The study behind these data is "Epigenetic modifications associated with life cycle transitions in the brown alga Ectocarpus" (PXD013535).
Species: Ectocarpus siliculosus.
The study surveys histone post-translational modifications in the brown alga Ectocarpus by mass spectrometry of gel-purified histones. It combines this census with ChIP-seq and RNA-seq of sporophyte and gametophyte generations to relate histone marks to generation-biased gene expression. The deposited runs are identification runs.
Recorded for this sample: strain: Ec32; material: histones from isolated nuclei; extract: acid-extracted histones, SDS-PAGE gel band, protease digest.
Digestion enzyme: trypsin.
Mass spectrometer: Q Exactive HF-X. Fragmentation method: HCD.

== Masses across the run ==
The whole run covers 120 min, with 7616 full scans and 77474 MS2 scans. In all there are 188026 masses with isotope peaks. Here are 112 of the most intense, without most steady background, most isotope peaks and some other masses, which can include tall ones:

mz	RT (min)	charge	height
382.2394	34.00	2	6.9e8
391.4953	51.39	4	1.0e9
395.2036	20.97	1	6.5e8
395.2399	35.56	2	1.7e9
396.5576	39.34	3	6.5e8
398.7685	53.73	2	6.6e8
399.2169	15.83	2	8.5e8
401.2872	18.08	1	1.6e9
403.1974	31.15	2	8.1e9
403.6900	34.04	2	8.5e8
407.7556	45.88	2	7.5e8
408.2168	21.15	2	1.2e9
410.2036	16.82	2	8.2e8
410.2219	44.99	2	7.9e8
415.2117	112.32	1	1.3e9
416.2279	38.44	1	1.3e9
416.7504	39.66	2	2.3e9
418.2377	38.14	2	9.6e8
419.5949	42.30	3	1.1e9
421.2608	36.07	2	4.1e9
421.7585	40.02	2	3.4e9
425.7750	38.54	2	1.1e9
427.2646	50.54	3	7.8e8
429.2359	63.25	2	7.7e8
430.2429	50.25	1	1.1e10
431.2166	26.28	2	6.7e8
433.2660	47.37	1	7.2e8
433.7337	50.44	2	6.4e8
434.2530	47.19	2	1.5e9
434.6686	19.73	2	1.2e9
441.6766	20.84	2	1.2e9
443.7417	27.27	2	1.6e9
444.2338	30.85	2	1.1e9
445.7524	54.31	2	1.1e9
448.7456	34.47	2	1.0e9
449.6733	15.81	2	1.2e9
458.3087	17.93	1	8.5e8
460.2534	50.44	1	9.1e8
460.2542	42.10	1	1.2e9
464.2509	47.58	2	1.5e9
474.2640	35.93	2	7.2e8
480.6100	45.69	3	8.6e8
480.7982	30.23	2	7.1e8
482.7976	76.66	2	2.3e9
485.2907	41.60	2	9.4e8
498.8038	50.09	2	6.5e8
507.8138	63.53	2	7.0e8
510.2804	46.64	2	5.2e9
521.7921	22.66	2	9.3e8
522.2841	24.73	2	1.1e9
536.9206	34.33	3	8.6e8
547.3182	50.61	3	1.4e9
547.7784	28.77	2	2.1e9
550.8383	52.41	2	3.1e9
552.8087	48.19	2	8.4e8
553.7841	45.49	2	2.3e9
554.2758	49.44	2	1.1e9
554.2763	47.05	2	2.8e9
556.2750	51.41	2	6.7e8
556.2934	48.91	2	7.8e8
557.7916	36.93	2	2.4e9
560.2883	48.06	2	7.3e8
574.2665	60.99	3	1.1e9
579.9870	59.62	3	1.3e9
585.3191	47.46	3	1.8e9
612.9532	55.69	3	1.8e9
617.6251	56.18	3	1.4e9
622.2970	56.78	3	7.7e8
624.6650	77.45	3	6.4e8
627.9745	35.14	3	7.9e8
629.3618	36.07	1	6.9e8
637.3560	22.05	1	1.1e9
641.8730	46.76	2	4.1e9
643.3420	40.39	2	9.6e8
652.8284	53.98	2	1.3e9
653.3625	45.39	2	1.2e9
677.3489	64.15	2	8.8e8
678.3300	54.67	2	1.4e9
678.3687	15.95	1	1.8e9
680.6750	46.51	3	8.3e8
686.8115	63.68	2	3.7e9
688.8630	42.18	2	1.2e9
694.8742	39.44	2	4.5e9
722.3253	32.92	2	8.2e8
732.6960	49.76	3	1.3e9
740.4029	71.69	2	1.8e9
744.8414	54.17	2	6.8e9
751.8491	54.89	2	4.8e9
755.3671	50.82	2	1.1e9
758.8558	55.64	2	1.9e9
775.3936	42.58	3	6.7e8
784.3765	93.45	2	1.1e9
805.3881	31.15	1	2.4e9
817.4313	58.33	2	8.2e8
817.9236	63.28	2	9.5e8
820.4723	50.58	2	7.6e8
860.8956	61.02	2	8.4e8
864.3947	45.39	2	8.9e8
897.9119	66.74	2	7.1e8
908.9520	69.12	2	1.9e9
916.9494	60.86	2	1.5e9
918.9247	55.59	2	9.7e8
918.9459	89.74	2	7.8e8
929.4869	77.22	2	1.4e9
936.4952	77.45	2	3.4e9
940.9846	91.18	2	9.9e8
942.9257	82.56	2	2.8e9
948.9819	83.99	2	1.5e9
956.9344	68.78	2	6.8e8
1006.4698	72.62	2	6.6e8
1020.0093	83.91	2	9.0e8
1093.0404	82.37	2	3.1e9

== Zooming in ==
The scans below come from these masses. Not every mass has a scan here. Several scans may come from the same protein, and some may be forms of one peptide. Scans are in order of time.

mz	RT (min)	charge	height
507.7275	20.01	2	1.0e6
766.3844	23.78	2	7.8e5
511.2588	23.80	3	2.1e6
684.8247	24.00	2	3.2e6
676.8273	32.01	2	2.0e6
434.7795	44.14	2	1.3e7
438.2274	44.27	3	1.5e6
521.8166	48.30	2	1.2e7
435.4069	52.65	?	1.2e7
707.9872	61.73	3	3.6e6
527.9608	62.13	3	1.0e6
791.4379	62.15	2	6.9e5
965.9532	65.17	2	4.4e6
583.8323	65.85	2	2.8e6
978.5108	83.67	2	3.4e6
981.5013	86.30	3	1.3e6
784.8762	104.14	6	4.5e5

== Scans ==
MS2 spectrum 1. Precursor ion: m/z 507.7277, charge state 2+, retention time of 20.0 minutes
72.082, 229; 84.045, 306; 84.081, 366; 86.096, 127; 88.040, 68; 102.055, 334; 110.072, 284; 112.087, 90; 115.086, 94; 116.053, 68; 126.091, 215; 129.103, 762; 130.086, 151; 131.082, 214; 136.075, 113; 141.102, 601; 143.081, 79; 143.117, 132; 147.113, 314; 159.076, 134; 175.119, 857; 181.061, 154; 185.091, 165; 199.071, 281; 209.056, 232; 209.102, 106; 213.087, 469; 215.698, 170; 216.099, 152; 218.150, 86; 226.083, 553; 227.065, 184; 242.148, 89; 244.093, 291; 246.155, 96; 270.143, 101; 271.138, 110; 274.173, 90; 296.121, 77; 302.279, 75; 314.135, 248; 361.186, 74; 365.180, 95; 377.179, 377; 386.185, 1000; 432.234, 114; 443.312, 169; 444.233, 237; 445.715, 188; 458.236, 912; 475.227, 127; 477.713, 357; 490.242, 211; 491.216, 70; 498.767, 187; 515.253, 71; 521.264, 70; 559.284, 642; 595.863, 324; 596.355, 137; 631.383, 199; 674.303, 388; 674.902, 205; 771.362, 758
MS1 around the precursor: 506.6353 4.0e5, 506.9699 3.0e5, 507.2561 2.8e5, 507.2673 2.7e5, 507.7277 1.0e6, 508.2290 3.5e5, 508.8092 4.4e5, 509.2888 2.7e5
Candidate sequences:
#1 ENPDTPADR (0.99)
From: 3-ketoacyl-CoA synthase (FAE, D8LTR7)
Matched peaks: {"y7^2+": 386.185, "y4": 458.236, "y1": 175.119, "y7": 771.362, "y5": 559.284, "b2-H2O": 226.083, "int. PD": 213.087, "y7-H2O^2+": 377.179, "a1": 102.055, "imm E-H2O": 84.045, "b2": 244.093, "int. PDT": 314.135, "b2-NH3": 227.065, "int. PD-CO": 185.091, "a2": 216.099, "y5-H2O^2+": 271.138, "int. TPA": 270.143, "imm R-NH3": 112.087, "y3": 361.186, "imm D": 88.040}

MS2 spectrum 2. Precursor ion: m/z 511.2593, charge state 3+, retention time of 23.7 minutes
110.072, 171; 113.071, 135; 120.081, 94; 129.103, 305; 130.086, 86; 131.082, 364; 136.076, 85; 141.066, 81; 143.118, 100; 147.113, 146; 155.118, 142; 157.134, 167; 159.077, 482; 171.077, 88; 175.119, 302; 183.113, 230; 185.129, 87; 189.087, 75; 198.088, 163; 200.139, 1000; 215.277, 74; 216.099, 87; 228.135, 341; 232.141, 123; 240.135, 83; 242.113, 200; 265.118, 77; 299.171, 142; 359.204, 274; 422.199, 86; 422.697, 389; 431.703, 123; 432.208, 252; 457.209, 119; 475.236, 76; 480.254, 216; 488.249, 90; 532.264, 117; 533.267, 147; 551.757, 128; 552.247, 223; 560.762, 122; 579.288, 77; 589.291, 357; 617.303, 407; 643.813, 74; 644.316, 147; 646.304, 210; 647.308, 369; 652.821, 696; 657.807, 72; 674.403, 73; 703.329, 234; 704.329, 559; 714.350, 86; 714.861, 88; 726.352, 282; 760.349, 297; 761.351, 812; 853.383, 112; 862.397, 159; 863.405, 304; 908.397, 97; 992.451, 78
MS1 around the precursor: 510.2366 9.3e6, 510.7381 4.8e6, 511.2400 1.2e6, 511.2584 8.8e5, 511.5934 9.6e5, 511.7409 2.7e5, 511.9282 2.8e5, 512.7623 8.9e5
Candidate sequences:
#1 NLALQEHHTEPSR (0.99)
From: 3-ketoacyl-CoA synthase (FAE, D8LTR7)
Matched peaks: {"a2": 200.139, "y11^2+": 652.821, "y10^2+": 617.303, "y5": 589.291, "b2": 228.135, "y7": 863.405, "y1": 175.119, "y6": 726.352, "y3": 359.204, "y7^2+": 432.208, "y9-NH3^2+": 552.247, "imm H": 110.072, "int. LA-CO": 157.134, "b3": 299.171, "y9-H2O^2+": 551.757, "y9^2+": 560.762, "y4": 488.249, "int. LA": 185.129, "y8": 992.451, "y11-H2O^2+": 643.813}
Probable second peptide in the scan: ASTGGGGGGWGR, charge 2, m/z 510.24; its peaks: b2 159.077, y2 232.141, y5 532.264, y7 646.304, y8 703.329, y9 760.349

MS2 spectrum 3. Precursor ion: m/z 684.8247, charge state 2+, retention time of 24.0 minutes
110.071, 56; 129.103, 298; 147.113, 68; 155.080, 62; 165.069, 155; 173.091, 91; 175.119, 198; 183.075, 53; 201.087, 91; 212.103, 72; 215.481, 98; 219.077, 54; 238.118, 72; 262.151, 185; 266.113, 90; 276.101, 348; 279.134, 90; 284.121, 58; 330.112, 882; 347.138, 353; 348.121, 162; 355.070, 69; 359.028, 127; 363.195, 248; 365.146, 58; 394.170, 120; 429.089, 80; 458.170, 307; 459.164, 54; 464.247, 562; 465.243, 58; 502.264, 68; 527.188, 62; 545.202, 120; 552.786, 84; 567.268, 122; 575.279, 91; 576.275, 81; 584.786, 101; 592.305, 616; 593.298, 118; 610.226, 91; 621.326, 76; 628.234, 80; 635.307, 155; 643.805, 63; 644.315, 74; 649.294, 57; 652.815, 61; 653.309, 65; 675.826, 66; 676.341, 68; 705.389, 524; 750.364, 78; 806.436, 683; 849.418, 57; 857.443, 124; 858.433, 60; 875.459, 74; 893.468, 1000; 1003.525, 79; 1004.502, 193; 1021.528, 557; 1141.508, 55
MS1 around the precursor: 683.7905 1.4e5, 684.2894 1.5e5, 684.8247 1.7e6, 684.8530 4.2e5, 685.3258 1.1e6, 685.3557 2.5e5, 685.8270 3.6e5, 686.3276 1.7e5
Candidate sequences:
#1 EAM[Oxidation]QSTLQTTSR (0.99)
From: 3-ketoacyl-CoA synthase (FAE, D8LTR7)
Matched peaks: {"y8": 893.468, "b3-H2O": 330.112, "y7": 806.436, "y5": 592.305, "y4": 464.247, "y9": 1021.528, "y6": 705.389, "int. AM[Oxidation]Q": 347.138, "int. M[Oxidation]Q": 276.101, "b4-H2O": 458.170, "y3": 363.195, "y1": 175.119, "y9-NH3": 1004.502, "y2": 262.151, "b3": 348.121, "b5-H2O": 545.202, "y10^2+": 584.786, "y5-NH3": 575.279, "b2": 201.087, "a2": 173.091, "y10-CH4SO^2+": 552.786, "y10-NH3^2+": 576.275, "y9-H2O": 1003.525, "y8-H2O": 875.459, "y9-H2O^2+": 502.264, "precursor-H2O^2+": 675.826, "b3-CH4SO": 284.121, "b2-H2O": 183.075}

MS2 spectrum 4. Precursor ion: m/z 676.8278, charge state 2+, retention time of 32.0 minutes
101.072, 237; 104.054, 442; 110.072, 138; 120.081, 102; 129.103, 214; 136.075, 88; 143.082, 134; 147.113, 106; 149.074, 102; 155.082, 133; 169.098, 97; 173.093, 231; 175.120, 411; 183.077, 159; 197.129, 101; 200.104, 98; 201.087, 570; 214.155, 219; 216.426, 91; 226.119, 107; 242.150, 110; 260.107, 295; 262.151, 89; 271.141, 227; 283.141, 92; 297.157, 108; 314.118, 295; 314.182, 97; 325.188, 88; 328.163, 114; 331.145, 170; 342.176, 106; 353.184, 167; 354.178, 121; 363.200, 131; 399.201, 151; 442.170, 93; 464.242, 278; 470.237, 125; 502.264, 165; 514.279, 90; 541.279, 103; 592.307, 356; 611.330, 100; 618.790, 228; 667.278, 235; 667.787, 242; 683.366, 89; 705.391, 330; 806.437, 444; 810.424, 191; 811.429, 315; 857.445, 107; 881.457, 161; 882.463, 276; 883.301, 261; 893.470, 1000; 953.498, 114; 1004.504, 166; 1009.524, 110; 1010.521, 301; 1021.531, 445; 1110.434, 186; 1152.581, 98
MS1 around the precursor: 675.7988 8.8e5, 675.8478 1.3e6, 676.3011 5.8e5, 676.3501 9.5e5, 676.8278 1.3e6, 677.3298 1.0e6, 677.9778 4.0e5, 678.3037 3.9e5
Compared with scan 3, the neutral mass is about 15.99 Da lighter. Recurring here: scan 3's y1, y2, y3, y5, y6, y7, y8 and y9.
Candidate sequences:
#1 EAMQSTLQTTSR (0.99)
From: 3-ketoacyl-CoA synthase (FAE, D8LTR7)
Matched peaks: {"y8": 893.470, "b2": 201.087, "y9": 1021.531, "y7": 806.437, "imm M": 104.054, "y1": 175.120, "y5": 592.307, "y6": 705.391, "int. MQ": 260.107, "b3-H2O": 314.118, "imm Q": 101.072, "a2": 173.093, "int. LQ-CO": 214.155, "int. AMQ": 331.145, "y9-NH3": 1004.504, "y9-H2O^2+": 502.264, "b2-H2O": 183.077, "y3": 363.200, "int. LQ": 242.150, "y10": 1152.581, "y2": 262.151}

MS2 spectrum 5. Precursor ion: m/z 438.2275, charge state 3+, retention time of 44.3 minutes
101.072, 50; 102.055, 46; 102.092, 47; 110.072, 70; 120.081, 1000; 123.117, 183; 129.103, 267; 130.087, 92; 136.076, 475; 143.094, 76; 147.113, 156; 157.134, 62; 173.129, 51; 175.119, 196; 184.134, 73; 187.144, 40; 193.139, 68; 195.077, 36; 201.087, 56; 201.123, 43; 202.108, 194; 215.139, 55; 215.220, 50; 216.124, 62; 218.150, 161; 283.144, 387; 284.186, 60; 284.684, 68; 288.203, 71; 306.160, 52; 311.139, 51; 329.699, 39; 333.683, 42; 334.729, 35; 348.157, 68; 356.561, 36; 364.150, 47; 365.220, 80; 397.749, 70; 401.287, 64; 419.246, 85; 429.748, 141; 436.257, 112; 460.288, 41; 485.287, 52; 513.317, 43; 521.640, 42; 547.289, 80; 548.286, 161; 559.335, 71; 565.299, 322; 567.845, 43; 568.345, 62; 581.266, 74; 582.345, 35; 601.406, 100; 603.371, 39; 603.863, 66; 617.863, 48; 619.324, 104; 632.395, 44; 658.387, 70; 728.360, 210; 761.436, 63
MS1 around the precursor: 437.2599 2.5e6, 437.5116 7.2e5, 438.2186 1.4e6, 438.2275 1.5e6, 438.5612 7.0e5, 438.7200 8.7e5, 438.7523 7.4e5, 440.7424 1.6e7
Candidate sequences:
#1 VTHDQLAEIMR (0.90)
From: 3-ketoacyl-CoA synthase (FAE, D8LTR7)
Matched peaks: {"y1": 175.119, "y4": 548.286, "y5": 619.324, "y3": 419.246, "b5": 581.266, "imm H": 110.072, "y2": 306.160, "a2": 173.129, "imm Q": 101.072, "imm E": 102.055, "b2": 201.123}
Probable second peptide in the scan: FYEAFAK, charge 2, m/z 438.22; its peaks: y1 147.113, y2 218.150, b2 311.139, y3 365.220, y4 436.257, y5 565.299, y6 728.360

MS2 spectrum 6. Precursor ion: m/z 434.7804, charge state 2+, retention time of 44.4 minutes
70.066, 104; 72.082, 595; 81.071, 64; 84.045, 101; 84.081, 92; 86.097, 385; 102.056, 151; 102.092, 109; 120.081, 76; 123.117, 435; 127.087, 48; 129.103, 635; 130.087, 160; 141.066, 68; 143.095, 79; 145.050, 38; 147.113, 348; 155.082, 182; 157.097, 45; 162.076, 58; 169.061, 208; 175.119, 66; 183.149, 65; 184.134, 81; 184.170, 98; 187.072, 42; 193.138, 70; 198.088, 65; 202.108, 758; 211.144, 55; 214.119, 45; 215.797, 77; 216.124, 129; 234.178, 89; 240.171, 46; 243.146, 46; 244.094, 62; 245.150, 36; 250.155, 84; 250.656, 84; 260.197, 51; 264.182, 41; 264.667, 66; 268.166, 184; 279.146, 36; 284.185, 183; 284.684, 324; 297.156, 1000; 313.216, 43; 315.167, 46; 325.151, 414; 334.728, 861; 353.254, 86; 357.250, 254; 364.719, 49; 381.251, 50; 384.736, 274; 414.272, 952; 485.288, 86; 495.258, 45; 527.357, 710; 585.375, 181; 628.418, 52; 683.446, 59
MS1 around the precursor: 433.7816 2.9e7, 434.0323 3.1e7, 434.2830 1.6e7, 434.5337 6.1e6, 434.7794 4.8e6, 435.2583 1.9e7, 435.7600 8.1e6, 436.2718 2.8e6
Candidate sequences: no peptide assigned

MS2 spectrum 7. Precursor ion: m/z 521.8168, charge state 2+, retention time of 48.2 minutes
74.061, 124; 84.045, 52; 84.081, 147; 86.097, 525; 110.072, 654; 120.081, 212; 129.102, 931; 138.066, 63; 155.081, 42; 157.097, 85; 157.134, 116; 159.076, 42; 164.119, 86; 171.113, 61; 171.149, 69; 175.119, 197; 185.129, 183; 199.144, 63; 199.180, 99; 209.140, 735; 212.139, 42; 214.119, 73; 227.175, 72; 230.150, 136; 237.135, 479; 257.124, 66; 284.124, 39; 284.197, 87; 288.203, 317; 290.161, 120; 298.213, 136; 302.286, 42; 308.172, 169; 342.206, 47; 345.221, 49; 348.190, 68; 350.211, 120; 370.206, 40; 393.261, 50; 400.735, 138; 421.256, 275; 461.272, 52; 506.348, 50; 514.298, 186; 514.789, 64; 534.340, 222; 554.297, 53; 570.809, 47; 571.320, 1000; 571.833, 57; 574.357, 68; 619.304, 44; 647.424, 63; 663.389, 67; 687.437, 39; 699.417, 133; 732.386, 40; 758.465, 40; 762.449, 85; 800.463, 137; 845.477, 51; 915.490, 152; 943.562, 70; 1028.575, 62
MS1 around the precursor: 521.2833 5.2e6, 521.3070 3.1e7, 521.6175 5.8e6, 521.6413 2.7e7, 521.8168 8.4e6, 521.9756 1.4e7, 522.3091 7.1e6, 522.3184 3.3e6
Candidate sequences:
#1 VGGAAILLSNK (0.99)
From: 3-ketoacyl-CoA synthase (FAE, D8LTR7)
Matched peaks: {"a2": 129.102, "imm L/I": 86.097, "imm K-NH3": 84.081, "b2": 157.097, "b3": 214.119, "y10": 943.562, "y5": 574.357, "y3": 348.190, "y4": 461.272, "y7": 758.465, "y6": 687.437}

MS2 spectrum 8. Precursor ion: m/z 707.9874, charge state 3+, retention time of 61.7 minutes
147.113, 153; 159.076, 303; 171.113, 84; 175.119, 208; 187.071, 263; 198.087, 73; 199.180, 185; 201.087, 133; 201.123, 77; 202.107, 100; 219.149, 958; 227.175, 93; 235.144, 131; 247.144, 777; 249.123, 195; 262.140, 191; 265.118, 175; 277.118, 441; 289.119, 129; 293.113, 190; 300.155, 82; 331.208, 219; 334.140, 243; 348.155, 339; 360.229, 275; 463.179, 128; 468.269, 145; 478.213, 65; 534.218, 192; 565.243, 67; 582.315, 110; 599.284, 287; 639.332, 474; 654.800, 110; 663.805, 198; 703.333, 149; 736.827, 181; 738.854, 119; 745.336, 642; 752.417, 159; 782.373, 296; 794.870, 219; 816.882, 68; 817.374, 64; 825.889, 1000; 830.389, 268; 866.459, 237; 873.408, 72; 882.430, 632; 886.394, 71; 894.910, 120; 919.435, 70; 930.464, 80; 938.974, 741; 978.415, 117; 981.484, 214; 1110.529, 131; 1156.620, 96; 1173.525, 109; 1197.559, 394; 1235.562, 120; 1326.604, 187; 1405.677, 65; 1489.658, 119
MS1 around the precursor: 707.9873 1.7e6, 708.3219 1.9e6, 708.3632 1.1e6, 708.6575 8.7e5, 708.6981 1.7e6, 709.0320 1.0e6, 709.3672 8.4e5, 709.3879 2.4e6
Candidate sequences:
#1 DAFEAVYESEDNLGNHGVR (0.99)
From: 3-ketoacyl-CoA synthase (FAE, D8LTR7)
Matched peaks: {"y13^2+": 745.336, "y6": 639.332, "int. FE": 277.118, "y11": 1197.559, "int. AFE": 348.155, "a2": 159.076, "y11^2+": 599.284, "y15^2+": 830.389, "b2": 187.071, "b3": 334.140, "y8": 866.459, "y14^2+": 794.870, "y3": 331.208, "y9": 981.484, "y1": 175.119, "y12^2+": 663.805, "int. FE-CO": 249.123, "b5": 534.218, "int. YE": 293.113, "y12": 1326.604, "y13-NH3^2+": 736.827, "int. YE-CO": 265.118, "y7": 752.417, "y4": 468.269, "int. EA": 201.087, "y10": 1110.529, "b4": 463.179, "y16^2+": 894.910, "y13": 1489.658, "y12-H2O^2+": 654.800, "y5": 582.315, "int. AV": 171.113, "int. EAV": 300.155, "y16-NH3^2+": 886.394}

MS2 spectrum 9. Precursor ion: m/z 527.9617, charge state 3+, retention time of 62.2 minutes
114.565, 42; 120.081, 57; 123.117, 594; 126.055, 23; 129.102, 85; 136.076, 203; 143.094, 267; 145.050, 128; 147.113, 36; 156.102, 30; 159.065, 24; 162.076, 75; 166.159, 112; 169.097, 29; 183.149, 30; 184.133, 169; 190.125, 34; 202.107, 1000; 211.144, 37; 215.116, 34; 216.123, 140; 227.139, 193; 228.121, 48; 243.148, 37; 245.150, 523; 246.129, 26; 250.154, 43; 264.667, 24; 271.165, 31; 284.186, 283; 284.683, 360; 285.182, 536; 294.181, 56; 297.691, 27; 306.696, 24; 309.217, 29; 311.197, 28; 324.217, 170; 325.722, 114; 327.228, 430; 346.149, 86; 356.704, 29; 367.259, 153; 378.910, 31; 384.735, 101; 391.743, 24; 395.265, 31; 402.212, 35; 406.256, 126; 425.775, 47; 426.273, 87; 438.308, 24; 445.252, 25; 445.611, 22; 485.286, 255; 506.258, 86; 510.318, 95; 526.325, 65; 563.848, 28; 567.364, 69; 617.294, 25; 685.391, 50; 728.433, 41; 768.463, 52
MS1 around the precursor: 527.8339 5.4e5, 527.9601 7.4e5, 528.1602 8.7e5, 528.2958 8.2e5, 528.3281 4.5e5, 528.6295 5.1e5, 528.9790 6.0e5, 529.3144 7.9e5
Candidate sequences:
#1 KVPIIAYYQPDFK (0.90)
From: 3-ketoacyl-CoA synthase (FAE, D8LTR7)
Matched peaks: {"imm Y": 136.076, "b7-NH3^2+": 384.735, "y4": 506.258, "y1-H2O": 129.102, "imm F": 120.081, "y2": 294.181, "b7-NH3": 768.463, "b2-NH3": 211.144, "y1": 147.113, "y5-NH3": 617.294, "b4": 438.308}

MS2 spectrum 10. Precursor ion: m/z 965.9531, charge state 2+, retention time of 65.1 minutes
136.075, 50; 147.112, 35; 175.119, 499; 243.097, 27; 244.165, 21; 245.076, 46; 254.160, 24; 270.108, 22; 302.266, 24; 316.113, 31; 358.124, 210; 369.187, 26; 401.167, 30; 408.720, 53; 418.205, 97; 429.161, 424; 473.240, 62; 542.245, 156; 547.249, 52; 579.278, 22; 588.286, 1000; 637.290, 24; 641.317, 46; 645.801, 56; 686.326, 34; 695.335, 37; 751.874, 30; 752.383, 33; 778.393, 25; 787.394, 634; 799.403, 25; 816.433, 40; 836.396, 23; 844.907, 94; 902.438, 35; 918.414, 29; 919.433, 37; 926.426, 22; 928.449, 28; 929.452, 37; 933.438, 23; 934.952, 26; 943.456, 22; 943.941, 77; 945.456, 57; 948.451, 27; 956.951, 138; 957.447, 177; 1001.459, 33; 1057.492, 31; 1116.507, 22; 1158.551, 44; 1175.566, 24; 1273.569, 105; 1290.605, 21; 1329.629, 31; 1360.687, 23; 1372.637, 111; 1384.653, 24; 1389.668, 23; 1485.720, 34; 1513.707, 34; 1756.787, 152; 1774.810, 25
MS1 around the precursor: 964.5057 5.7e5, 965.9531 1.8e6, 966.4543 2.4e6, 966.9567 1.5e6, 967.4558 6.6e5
Candidate sequences:
#1 [Acetyl]-AEDAIVDTEELREQDR (0.99)
From: Histone-like transcription factor (Esi_0201_0037, D8LI33)
Matched peaks: {"y9^2+": 588.286, "y13^2+": 787.394, "y1": 175.119, "b4": 429.161, "b3": 358.124, "precursor-NH3^2+": 957.447, "b5": 542.245, "b15": 1756.787, "precursor-H2O^2+": 956.951, "y11-NH3": 1372.637, "y10-NH3": 1273.569, "y3": 418.205, "y14^2+": 844.907, "y10^2+": 645.801, "y4": 547.249, "int. ED": 245.076, "b6": 641.317, "y9-NH3": 1158.551, "y6": 816.433, "y11^2+": 695.335, "y5-NH3": 686.326, "y12-NH3": 1485.720, "b13": 1513.707, "y12^2+ M+1": 752.383, "int. EDA": 316.113, "y8-NH3": 1057.492, "y12^2+": 751.874, "a4": 401.167, "y7-NH3": 928.449, "b2": 243.097, "y13-H2O^2+": 778.393, "y6-NH3": 799.403, "y9": 1175.566, "y10-NH3^2+": 637.290, "b12": 1384.653, "y11": 1389.668, "y14-NH3^2+": 836.396, "y9-H2O^2+": 579.278, "y10": 1290.605}

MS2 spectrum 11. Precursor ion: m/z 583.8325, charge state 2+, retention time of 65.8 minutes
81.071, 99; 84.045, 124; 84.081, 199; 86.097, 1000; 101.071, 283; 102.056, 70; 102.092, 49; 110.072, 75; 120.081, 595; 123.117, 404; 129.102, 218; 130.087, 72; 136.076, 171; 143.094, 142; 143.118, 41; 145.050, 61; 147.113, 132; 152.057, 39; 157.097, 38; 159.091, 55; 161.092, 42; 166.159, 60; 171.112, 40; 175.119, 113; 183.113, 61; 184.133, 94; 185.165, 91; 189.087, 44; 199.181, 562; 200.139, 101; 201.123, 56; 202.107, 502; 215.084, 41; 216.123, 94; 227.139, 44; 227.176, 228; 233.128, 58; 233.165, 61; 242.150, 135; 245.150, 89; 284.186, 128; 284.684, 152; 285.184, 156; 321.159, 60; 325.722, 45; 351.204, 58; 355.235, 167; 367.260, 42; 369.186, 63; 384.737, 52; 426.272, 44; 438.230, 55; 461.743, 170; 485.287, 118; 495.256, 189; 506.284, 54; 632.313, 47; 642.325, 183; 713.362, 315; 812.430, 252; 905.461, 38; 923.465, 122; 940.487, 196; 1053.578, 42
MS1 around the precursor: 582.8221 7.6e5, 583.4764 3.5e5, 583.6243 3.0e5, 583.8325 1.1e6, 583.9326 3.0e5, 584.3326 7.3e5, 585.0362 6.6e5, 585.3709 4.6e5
Candidate sequences:
#1 ILQVAFGSGFK (0.99)
From: 3-ketoacyl-CoA synthase (FAE, D8LTR7)
Matched peaks: {"imm L/I": 86.097, "imm F": 120.081, "a2": 199.181, "y7": 713.362, "imm Q": 101.071, "y8": 812.430, "b2": 227.176, "y1-H2O": 129.102, "imm K-NH3": 84.081, "y9": 940.487, "y5": 495.256, "y6": 642.325, "y9-H2O^2+": 461.743, "b3": 355.235, "int. LQ": 242.150, "y1": 147.113, "imm Q-NH3": 84.045, "y9-NH3": 923.465, "y1-NH3": 130.087, "y3": 351.204, "y10": 1053.578, "int. VA-CO": 143.118, "int. VA": 171.112}

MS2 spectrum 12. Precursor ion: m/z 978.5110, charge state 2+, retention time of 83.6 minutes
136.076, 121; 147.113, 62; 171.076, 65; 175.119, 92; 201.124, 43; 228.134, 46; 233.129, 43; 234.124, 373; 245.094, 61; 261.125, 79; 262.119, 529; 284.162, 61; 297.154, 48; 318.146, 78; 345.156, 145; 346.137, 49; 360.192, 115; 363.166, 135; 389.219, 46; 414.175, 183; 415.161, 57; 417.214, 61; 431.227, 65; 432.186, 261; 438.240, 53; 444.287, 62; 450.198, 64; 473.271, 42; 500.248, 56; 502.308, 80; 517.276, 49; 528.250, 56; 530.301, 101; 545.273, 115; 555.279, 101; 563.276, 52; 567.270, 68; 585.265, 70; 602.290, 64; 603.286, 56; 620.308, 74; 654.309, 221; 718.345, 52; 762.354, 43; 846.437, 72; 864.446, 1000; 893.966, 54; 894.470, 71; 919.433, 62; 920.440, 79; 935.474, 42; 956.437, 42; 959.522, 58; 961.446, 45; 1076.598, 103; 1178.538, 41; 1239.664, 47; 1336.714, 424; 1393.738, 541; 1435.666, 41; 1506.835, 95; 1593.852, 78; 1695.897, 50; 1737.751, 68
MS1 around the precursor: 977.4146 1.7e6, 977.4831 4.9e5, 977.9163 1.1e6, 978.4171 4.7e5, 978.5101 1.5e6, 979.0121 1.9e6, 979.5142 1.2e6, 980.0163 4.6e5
Candidate sequences:
#1 NFTSLGPYVLPISEQYK (0.99)
From: 3-ketoacyl-CoA synthase (FAE, D8LTR7)
Matched peaks: {"y7": 864.446, "y12": 1393.738, "b2": 262.119, "y11": 1336.714, "a2": 234.124, "b4-H2O": 432.186, "y5": 654.309, "b3-H2O": 345.156, "b3": 363.166, "imm Y": 136.076, "b5-H2O": 545.273, "int. PYV": 360.192, "y9": 1076.598, "int. PISEQ": 555.279, "int. PY": 261.125, "y14": 1593.852, "int. GPY": 318.146, "b6": 620.308, "y7-H2O": 846.437, "int. LGPY": 431.227, "b4": 450.198, "b6-H2O": 602.290, "y1": 147.113, "b2-NH3": 245.094, "int. GPYV": 417.214, "y8-H2O": 959.522, "y3": 438.240, "int. PISEQY": 718.345, "b3-NH3": 346.137, "y10": 1239.664, "int. SL": 201.124, "int. PY-CO": 233.129}

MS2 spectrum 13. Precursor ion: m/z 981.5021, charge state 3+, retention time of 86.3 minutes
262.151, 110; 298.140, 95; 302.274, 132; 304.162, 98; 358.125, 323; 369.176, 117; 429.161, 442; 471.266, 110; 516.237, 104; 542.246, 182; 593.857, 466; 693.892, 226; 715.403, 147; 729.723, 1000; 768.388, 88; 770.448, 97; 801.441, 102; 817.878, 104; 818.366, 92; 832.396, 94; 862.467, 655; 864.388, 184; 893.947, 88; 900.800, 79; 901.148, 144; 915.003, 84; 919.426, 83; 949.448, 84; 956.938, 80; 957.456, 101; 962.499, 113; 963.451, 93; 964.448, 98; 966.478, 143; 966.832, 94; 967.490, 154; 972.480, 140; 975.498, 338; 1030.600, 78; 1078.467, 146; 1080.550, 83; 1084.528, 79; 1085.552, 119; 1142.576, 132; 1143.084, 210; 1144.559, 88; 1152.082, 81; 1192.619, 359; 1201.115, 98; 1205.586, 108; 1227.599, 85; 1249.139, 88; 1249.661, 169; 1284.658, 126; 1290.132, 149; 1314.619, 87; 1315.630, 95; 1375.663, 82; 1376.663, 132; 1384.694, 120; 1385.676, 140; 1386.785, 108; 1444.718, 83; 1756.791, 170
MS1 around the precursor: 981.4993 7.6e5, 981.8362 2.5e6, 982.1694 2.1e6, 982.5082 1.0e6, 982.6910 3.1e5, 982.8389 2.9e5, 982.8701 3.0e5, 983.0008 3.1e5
Relative to scan 10, this peptide measures about 1011.59 Da heavier. Recurring here: that scan's b3, b4, b5 and b15. Moved by the same mass, divided by the ion's charge: that scan's y11^2+ to 1201.115 (y20^2+ here).
Candidate sequences:
#1 [Acetyl]-AEDAIVDTEELREQDRFLPIANISR (0.90)
From: Histone-like transcription factor (Esi_0201_0037, D8LI33)
Matched peaks: {"y22^3+": 862.467, "y10^2+": 593.857, "b4": 429.161, "y20-NH3^2+": 1192.619, "precursor-H2O^3+": 975.498, "b3": 358.125, "y19-NH3^2+": 1143.084, "b5": 542.246, "b15": 1756.791, "y12^2+": 715.403, "y19-H2O^2+": 1142.576, "b22^2+": 1284.658, "b24^2+": 1384.694, "y18-NH3^2+": 1085.552, "y2": 262.151, "y4-H2O": 471.266, "y20^2+": 1201.115, "y7": 770.448, "y21-NH3^2+": 1249.139, "b21^2+": 1227.599, "b24-H2O^2+": 1375.663, "b16^2+": 956.938, "y23^3+": 900.800, "y9": 1030.600}

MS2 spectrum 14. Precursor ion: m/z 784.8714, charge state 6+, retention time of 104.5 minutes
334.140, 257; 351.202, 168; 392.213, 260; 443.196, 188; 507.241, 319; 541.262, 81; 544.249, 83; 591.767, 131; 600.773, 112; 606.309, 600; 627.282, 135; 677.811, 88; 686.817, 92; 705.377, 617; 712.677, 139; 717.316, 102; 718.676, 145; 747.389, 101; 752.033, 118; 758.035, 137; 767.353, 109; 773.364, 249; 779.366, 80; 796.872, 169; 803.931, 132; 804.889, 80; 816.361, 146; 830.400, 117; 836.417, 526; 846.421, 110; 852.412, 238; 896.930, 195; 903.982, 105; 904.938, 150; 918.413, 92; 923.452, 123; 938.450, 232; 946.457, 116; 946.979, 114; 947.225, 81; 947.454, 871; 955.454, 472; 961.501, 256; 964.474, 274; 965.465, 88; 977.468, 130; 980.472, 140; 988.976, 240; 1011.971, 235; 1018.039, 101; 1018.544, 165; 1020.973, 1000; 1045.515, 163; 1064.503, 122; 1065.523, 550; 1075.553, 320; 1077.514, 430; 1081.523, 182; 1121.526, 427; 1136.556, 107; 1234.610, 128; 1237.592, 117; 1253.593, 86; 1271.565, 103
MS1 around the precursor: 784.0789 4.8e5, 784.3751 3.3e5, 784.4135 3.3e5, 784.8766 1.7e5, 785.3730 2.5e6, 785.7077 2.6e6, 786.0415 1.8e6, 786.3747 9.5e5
Candidate sequences: unassigned
Part of the spectrum fits: EALM[Oxidation]TTVHAM[Oxidation]TATQMVVDGTSK, charge 3, m/z 785.37; its peaks: y4 392.213, y5 507.241, y6 606.309, y7 705.377, y8 836.417, y9 964.474, y10 1065.523, y11 1136.556

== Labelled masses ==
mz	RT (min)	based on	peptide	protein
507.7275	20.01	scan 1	ENPDTPADR	FAE
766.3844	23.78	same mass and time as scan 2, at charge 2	NLALQEHHTEPSR	FAE
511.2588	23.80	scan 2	NLALQEHHTEPSR	FAE
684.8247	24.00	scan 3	EAM[Oxidation]QSTLQTTSR	FAE
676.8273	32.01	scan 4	EAMQSTLQTTSR	FAE
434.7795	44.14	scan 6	not assigned	-
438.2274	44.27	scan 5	VTHDQLAEIMR	FAE
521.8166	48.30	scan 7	VGGAAILLSNK	FAE
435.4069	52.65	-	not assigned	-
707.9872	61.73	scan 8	DAFEAVYESEDNLGNHGVR	FAE
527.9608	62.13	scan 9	KVPIIAYYQPDFK	FAE
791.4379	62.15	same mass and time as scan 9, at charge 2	KVPIIAYYQPDFK	FAE
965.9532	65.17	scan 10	[Acetyl]-AEDAIVDTEELREQDR	Histone-like transcription factor (D8LI33)
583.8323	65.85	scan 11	ILQVAFGSGFK	FAE
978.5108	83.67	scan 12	NFTSLGPYVLPISEQYK	FAE
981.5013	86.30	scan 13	[Acetyl]-AEDAIVDTEELREQDRFLPIANISR	Histone-like transcription factor (D8LI33)
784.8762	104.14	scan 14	not assigned	-

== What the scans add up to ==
- Scans 1, 2, 3, 4, 5, 7, 8, 9, 11 and 12: 9 peptides of 3-ketoacyl-CoA synthase (FAE, D8LTR7). These scans cover residues 94-105, 149-159, 196-204, 292-302, 325-343, 359-375, 403-415, 437-449 and 482-492 of its 510 residues.
- Scans 10 and 13: 2 peptides of Histone-like transcription factor (Esi_0201_0037, D8LI33). These scans cover residues 2-26 of its 153 residues.